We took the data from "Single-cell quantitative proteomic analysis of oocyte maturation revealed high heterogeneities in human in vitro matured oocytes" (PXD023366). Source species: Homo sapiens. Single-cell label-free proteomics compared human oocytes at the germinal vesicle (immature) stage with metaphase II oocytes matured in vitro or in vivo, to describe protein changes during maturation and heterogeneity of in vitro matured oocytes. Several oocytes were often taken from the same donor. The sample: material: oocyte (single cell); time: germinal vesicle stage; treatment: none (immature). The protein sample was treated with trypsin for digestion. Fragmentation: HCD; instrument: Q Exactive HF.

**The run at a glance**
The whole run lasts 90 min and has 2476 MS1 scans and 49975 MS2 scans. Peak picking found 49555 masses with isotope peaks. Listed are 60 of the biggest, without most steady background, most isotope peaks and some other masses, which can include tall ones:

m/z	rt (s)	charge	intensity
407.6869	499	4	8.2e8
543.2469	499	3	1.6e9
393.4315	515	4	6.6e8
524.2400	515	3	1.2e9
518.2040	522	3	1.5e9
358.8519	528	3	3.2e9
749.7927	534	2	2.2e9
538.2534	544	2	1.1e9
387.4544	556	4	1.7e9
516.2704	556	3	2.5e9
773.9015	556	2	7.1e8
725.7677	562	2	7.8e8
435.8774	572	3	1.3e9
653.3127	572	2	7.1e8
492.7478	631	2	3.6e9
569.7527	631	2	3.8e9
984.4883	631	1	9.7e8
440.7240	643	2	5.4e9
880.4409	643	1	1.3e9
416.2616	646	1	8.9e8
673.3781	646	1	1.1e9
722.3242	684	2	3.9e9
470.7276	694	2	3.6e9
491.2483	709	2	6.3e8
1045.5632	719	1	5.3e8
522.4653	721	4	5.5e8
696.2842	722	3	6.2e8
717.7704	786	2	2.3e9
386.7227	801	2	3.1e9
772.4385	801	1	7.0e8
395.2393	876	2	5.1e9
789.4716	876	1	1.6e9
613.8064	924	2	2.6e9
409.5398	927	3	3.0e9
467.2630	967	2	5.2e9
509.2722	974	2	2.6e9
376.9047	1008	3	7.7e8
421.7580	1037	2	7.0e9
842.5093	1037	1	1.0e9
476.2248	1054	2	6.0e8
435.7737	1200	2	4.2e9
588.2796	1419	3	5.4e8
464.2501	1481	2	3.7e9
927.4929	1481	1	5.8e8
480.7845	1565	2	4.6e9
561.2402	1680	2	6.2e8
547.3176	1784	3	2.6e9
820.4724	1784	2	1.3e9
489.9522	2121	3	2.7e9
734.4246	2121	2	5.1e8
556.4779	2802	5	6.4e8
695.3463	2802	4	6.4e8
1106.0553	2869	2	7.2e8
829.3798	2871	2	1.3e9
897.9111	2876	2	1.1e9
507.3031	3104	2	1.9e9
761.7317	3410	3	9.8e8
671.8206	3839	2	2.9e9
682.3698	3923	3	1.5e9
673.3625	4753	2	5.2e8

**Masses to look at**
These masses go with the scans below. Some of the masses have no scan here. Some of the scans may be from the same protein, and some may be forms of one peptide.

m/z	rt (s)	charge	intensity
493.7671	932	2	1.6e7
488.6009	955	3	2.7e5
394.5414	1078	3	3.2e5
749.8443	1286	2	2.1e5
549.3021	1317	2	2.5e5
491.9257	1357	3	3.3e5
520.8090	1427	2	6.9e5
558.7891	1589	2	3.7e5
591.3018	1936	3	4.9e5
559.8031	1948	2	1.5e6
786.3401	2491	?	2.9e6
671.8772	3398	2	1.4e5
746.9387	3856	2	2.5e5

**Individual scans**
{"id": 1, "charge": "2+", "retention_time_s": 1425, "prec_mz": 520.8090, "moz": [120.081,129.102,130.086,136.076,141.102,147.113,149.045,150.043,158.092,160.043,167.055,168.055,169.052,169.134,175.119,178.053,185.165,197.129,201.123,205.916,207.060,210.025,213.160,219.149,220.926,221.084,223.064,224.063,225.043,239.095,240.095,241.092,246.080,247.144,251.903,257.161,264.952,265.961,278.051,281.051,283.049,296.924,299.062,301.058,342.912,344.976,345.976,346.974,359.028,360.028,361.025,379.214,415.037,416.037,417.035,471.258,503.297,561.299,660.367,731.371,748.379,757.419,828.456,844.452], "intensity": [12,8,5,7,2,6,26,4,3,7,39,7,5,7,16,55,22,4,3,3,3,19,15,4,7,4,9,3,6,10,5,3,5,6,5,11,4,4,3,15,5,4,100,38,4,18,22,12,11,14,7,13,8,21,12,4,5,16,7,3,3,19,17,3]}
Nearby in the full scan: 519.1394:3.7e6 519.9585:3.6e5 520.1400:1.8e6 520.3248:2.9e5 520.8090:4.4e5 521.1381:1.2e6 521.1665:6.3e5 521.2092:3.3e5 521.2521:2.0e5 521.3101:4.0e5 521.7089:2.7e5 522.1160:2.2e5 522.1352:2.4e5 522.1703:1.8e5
Identified fragments: 175.119 [y1], 561.299 [y5], 660.367 [y6], 757.419 [y7], 379.214 [y7^2+], 828.456 [y8], 213.160 [b2], 158.092 [y1-17], 185.165 [a2]
Proposed sequence: VIAPVGESLR (prob. 99%)
Protein: DnaJ homolog subfamily C member 15 (DNAJC15, Q9Y5T4)

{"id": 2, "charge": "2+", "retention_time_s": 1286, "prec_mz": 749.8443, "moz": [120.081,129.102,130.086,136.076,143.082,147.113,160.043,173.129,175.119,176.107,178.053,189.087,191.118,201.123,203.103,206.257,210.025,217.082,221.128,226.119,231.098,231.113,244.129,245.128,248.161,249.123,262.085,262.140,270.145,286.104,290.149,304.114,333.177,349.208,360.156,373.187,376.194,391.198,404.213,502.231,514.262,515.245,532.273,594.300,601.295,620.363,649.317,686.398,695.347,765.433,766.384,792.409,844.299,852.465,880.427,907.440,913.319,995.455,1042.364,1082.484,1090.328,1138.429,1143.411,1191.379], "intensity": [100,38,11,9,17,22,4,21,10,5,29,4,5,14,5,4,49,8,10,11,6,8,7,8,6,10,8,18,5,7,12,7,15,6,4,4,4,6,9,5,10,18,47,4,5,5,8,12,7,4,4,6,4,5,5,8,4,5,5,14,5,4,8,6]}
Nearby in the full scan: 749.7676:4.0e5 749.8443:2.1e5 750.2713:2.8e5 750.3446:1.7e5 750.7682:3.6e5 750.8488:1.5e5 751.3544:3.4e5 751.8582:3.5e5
Identified fragments: 175.119 [y1], 376.194 [y3], 594.300 [y5], 695.347 [y6], 766.384 [y7], 880.427 [y8], 995.455 [y9], 1082.484 [y10], 217.082 [b2], 304.114 [b3], 286.104 [b3-18], 189.087 [a2], 226.119 [int(ATA-18)], 244.129 [int(ATA)], 391.198 [int(ATAF)], 120.081 [immonium F]
Proposed sequence: SESLSDNATAFSNR (prob. 99%)
Protein: Vesicle-associated membrane protein 4 (VAMP4, O75379)

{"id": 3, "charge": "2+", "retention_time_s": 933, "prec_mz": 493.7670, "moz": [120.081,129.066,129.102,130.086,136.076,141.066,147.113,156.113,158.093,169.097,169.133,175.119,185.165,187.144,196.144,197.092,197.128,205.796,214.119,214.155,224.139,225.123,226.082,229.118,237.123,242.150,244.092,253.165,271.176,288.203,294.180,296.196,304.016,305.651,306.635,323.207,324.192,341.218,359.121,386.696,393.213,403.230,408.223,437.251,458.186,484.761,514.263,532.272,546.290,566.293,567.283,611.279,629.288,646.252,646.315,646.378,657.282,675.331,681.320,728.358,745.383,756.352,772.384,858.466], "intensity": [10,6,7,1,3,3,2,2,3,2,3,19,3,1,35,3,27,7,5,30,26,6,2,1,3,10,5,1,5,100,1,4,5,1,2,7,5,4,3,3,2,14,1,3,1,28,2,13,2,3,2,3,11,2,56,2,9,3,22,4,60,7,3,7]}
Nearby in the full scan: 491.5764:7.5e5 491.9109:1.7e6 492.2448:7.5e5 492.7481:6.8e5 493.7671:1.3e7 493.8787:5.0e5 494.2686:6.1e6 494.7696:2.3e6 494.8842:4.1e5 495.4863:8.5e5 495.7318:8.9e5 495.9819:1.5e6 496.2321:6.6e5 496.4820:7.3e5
Identified fragments: 175.119 [y1], 288.203 [y2], 403.230 [y3], 532.272 [y4], 646.315 [y5], 745.383 [y6], 858.466 [y7], 242.150 [b2], 341.218 [b3], 158.093 [y1-17], 271.176 [y2-17], 514.263 [y4-18], 629.288 [y5-17], 728.358 [y6-17], 224.139 [b2-18], 225.123 [b2-17], 323.207 [b3-18], 324.192 [b3-17], 437.251 [b4-18], 566.293 [b5-18], 567.283 [b5-17], 681.320 [b6-18], 214.155 [a2], 484.761 [p-18^2+], 214.119 [int(VN)], 226.082 [int(NE-18)], 229.118 [int(DL)], 244.092 [int(NE)], 359.121 [int(NED)], 458.186 [int(VNED)]
Proposed sequence: QLVNEDLR (prob. 99%)
Protein: ATPase family AAA domain-containing protein 3C (ATAD3C, Q5T2N8)

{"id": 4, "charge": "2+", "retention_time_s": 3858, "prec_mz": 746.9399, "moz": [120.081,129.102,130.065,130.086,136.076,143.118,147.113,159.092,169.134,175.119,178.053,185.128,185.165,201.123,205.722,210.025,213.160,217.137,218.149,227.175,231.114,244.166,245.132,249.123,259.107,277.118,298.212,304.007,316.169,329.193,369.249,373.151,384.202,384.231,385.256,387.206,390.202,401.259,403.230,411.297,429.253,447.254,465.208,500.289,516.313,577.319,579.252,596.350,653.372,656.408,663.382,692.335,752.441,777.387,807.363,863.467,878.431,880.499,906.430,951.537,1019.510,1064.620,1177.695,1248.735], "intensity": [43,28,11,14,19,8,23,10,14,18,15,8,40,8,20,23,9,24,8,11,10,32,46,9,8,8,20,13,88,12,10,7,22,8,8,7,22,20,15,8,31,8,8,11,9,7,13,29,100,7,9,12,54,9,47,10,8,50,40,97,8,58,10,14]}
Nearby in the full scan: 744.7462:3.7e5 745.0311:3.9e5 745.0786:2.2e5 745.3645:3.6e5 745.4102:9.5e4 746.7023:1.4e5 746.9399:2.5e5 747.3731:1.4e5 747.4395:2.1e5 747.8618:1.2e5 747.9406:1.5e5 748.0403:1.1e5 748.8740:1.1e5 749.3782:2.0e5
Identified fragments: 175.119 [y1], 329.193 [y3], 596.350 [y6], 653.372 [y7], 752.441 [y8], 880.499 [y9], 951.537 [y10], 1064.620 [y11], 1177.695 [y12], 1248.735 [y13], 245.132 [b2], 316.169 [b3], 429.253 [b4], 863.467 [y9-17], 217.137 [a2], 401.259 [a4], 185.128 [int(AL)], 227.175 [int(LL)], 298.212 [int(ALL)], 369.249 [int(ALLA)]
Proposed sequence: LMALLAQVGPGLGPR (prob. 99%)
Protein: Zygote arrest protein 1 (ZAR1, Q86SH2)

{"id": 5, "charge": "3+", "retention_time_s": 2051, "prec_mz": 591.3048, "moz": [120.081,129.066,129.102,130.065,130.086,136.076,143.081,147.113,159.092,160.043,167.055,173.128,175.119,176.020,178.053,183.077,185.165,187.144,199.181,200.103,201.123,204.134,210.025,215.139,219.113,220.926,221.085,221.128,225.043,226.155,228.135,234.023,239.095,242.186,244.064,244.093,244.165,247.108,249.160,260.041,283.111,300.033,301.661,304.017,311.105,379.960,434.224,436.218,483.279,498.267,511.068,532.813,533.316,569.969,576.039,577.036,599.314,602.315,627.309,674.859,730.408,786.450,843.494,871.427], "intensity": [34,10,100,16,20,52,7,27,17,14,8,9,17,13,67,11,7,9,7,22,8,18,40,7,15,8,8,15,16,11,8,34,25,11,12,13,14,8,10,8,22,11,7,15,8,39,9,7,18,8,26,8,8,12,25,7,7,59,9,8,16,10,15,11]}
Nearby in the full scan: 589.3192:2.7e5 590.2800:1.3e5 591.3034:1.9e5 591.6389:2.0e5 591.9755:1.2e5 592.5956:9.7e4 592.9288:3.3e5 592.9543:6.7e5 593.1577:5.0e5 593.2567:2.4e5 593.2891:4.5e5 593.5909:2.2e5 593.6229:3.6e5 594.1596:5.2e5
Identified fragments: 147.113 [y1], 204.134 [y2], 434.224 [y4], 602.315 [y6], 301.661 [y6^2+], 730.408 [y7], 843.494 [y8], 674.859 [y12^2+], 311.105 [b2], 129.102 [y1-18], 130.086 [y1-17], 247.108 [b2-64], 283.111 [a2], 569.969 [p-64^3+], 136.076 [immonium Y]
Proposed sequence: M[Oxidation]YLNEYVLKPATEGK (prob. 99%)
Protein: ATPase family AAA domain-containing protein 3C (ATAD3C, Q5T2N8)

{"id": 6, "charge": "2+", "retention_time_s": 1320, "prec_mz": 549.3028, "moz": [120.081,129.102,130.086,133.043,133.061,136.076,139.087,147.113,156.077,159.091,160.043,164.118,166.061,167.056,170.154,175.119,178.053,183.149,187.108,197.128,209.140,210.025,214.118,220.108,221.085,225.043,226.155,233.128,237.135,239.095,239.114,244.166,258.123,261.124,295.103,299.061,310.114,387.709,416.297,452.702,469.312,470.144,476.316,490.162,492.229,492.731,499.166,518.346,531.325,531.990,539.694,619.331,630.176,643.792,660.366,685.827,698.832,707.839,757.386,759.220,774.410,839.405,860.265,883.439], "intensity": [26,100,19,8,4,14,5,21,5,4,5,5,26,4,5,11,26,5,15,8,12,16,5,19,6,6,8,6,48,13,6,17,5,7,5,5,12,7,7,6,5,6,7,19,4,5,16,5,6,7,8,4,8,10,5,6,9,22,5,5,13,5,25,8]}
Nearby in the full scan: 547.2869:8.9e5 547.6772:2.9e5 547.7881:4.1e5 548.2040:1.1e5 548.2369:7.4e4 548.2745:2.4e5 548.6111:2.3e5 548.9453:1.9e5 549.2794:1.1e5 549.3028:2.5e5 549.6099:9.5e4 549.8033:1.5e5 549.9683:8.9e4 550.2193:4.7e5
Identified fragments: 147.113 [y1], 416.297 [y3], 531.325 [y4], 660.366 [y5], 774.410 [y6], 387.709 [y6^2+], 129.102 [y1-18], 130.086 [y1-17], 757.386 [y6-17], 197.128 [a2]
Proposed sequence: [Gln->pyro-Glu]-QLVNEDLRK (prob. 90%)
Protein: ATPase family AAA domain-containing protein 3C (ATAD3C, Q5T2N8)

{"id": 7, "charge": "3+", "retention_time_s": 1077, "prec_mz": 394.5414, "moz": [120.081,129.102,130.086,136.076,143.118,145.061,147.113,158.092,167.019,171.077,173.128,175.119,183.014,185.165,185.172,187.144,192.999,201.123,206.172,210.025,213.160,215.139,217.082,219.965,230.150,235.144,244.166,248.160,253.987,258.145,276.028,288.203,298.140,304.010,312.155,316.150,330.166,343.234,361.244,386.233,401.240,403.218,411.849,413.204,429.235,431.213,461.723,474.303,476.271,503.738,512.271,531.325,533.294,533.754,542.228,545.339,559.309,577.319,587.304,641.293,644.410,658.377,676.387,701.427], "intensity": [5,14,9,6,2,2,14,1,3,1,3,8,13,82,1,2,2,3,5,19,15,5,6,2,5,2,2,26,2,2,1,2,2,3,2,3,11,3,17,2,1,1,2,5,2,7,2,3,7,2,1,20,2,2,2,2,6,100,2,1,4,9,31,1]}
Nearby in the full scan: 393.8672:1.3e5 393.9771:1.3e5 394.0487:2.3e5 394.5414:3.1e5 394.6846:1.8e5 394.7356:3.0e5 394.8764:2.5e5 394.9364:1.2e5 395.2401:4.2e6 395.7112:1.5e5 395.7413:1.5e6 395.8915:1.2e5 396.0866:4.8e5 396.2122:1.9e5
Identified fragments: 147.113 [y1], 248.160 [y2], 215.139 [b2], 343.234 [b3], 587.304 [b5], 129.102 [y1-18], 130.086 [y1-17], 230.150 [y2-18], 187.144 [a2], 559.309 [a5], 136.076 [immonium Y]
Proposed sequence: LTKDESPYTK (prob. 65%)
Protein: Glutamate receptor-interacting protein 1 (GRIP1, Q9Y3R0), if the peptide is right
Probably mixed in: LVTDLTK, charge 2, m/z 395.24; its peaks: 213.160 [b2], 361.244 [y3], 429.235 [b4], 476.271 [y4], 577.319 [y5], 676.387 [y6]

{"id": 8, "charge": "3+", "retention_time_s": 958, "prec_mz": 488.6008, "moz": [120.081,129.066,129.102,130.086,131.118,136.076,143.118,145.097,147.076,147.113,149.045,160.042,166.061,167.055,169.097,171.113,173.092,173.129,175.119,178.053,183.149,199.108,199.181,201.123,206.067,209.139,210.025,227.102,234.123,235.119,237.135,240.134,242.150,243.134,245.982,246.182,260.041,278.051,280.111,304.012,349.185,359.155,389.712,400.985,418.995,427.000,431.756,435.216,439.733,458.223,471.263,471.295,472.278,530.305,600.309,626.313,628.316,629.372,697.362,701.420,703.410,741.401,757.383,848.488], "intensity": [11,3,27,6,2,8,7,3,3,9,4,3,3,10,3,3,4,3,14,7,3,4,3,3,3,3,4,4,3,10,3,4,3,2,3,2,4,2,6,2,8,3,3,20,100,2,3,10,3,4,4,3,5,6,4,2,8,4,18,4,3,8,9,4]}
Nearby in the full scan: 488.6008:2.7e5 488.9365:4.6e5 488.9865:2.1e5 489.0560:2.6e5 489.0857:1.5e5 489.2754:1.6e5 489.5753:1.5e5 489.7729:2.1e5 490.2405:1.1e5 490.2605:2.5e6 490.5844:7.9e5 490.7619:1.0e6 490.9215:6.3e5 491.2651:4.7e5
Identified fragments: 175.119 [y1], 530.305 [y4], 629.372 [y5], 234.123 [a2], 120.081 [immonium F]
Proposed sequence: NFHVLSHVNIQR (prob. 90%)
Protein: NACHT, LRR and PYD domains-containing protein 8 (NLRP8, Q86W28)

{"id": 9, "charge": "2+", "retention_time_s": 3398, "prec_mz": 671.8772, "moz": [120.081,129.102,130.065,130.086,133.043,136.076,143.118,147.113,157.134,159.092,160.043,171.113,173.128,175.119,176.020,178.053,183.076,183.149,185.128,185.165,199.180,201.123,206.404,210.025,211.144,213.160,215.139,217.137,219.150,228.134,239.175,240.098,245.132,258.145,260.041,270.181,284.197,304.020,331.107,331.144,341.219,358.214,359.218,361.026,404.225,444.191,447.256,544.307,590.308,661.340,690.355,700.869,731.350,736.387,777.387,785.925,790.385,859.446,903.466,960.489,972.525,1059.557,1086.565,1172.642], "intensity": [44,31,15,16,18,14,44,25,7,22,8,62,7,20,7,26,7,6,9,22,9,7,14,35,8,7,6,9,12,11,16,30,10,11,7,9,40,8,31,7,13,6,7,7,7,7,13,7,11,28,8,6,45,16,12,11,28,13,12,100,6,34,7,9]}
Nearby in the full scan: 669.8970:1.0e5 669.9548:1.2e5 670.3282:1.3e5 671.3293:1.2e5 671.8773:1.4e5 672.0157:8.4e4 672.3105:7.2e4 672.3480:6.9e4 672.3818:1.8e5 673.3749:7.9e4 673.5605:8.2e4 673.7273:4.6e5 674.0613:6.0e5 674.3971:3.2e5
Identified fragments: 175.119 [y1], 404.225 [y3], 590.308 [y4], 661.340 [y5], 790.385 [y6], 903.466 [y7], 960.489 [y8], 1059.557 [y9], 1172.642 [y10], 171.113 [b2], 284.197 [b3], 143.118 [a2], 270.181 [int(LVG)], 341.219 [int(ALVG)], 159.092 [immonium W]
Proposed sequence: VALVGLEAWTQR (prob. 99%)
Protein: Disintegrin and metalloproteinase domain-containing protein 15 (ADAM15, Q13444)

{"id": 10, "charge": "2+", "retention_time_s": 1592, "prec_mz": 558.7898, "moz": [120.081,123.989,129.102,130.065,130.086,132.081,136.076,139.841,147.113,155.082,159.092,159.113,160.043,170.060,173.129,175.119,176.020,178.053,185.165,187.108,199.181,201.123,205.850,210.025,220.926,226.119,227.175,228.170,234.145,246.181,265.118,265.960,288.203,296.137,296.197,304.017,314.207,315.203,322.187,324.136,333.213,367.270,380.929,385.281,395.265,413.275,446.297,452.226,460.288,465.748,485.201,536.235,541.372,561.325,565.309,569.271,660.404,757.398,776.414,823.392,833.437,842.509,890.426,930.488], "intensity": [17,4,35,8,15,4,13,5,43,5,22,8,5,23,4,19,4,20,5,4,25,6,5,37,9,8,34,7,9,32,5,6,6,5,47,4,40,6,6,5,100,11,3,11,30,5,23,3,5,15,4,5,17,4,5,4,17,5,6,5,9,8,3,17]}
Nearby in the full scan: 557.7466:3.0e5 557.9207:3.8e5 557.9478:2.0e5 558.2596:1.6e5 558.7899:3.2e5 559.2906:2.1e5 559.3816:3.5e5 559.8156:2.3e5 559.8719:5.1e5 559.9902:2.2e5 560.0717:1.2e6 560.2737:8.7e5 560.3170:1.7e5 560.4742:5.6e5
Identified fragments: 147.113 [y1], 234.145 [y2], 333.213 [y3], 446.297 [y4], 561.325 [y5], 776.414 [y7], 833.437 [y8], 930.488 [y9], 465.748 [y9^2+], 129.102 [y1-18], 130.086 [y1-17], 315.203 [y3-18], 485.201 [int(PGSQD)], 159.092 [immonium W]
Proposed sequence: WPGSQDLVSK (prob. 99%)
Protein: NACHT, LRR and PYD domains-containing protein 8 (NLRP8, Q86W28)

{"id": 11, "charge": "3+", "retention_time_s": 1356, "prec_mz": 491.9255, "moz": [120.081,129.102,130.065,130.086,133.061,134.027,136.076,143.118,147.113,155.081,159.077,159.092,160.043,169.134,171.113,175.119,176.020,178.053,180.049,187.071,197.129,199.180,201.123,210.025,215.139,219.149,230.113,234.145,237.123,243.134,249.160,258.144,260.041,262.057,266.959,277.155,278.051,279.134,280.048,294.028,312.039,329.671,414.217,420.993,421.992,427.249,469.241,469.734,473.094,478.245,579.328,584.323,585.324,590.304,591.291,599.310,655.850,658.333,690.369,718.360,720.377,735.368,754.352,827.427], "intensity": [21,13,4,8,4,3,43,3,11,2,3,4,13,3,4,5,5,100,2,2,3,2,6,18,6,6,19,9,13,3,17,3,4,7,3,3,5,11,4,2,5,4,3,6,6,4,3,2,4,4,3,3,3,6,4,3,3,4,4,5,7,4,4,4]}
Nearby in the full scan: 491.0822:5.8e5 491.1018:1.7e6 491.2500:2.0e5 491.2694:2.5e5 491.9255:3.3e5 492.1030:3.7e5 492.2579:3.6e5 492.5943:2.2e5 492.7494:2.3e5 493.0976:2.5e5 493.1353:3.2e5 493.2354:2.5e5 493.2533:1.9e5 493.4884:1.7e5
Identified fragments: 147.113 [y1], 234.145 [y2], 690.369 [y6], 827.427 [y7], 414.217 [y7^2+], 478.245 [y8^2+], 599.310 [y10^2+], 655.850 [y11^2+], 277.155 [b2], 129.102 [y1-18], 130.086 [y1-17], 469.241 [y8-18^2+], 469.734 [y8-17^2+], 590.304 [y10-18^2+], 249.160 [a2], 136.076 [immonium Y]
Proposed sequence: YLEIQHVEVESK (prob. 99%)
Protein: NACHT, LRR and PYD domains-containing protein 8 (NLRP8, Q86W28)

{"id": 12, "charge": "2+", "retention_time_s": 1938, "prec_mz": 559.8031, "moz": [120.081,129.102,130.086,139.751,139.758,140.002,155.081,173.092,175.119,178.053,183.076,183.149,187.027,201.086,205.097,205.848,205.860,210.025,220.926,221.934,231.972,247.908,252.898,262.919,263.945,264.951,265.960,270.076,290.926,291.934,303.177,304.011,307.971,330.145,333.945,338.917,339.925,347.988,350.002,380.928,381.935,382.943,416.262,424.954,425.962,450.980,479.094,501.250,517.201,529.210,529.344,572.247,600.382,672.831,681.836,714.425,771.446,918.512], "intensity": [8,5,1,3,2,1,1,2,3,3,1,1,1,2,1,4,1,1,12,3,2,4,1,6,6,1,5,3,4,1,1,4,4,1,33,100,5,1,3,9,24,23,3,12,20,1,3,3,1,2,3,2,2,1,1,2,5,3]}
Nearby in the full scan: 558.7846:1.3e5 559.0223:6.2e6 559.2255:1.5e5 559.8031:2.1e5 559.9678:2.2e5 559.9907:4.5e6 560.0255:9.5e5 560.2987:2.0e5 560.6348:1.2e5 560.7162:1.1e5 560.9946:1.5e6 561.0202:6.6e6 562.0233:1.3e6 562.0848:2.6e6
Identified fragments: 175.119 [y1], 303.177 [y2], 416.262 [y3], 529.344 [y4], 600.382 [y5], 714.425 [y6], 771.446 [y7], 918.512 [y8], 201.086 [b2], 183.076 [b2-18], 330.145 [b3-18], 572.247 [b6-18], 173.092 [a2], 120.081 [immonium F]
Proposed sequence: EAFGNALLQR (prob. 90%)
Protein: GSK3B-interacting protein (GSKIP, Q9P0R6)

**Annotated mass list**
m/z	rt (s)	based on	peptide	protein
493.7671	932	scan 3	QLVNEDLR	ATAD3C
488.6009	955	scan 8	NFHVLSHVNIQR	NLRP8
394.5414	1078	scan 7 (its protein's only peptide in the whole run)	LTKDESPYTK (uncertain)	GRIP1, if the peptide is right (rests on one peptide)
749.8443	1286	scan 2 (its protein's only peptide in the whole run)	SESLSDNATAFSNR	VAMP4 (rests on one peptide)
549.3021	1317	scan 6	[Gln->pyro-Glu]-QLVNEDLRK	ATAD3C
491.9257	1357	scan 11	YLEIQHVEVESK	NLRP8
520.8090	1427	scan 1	VIAPVGESLR	DNAJC15
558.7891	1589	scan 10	WPGSQDLVSK	NLRP8
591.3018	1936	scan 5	M[Oxidation]YLNEYVLKPATEGK	ATAD3C
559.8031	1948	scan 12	EAFGNALLQR	GSKIP
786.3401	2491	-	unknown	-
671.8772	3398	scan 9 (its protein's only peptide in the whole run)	VALVGLEAWTQR	ADAM15 (rests on one peptide)
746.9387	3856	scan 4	LMALLAQVGPGLGPR	ZAR1

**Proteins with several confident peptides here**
- Scans 3, 5 and 6: 3 peptides of ATPase family AAA domain-containing protein 3C (ATAD3C, Q5T2N8). These scans cover residues 26-34 and 312-326 of its 411 residues.
- Scans 8, 10 and 11: 3 peptides of NACHT, LRR and PYD domains-containing protein 8 (NLRP8, Q86W28). These scans cover residues 264-273, 529-540 and 763-774 of its 1048 residues.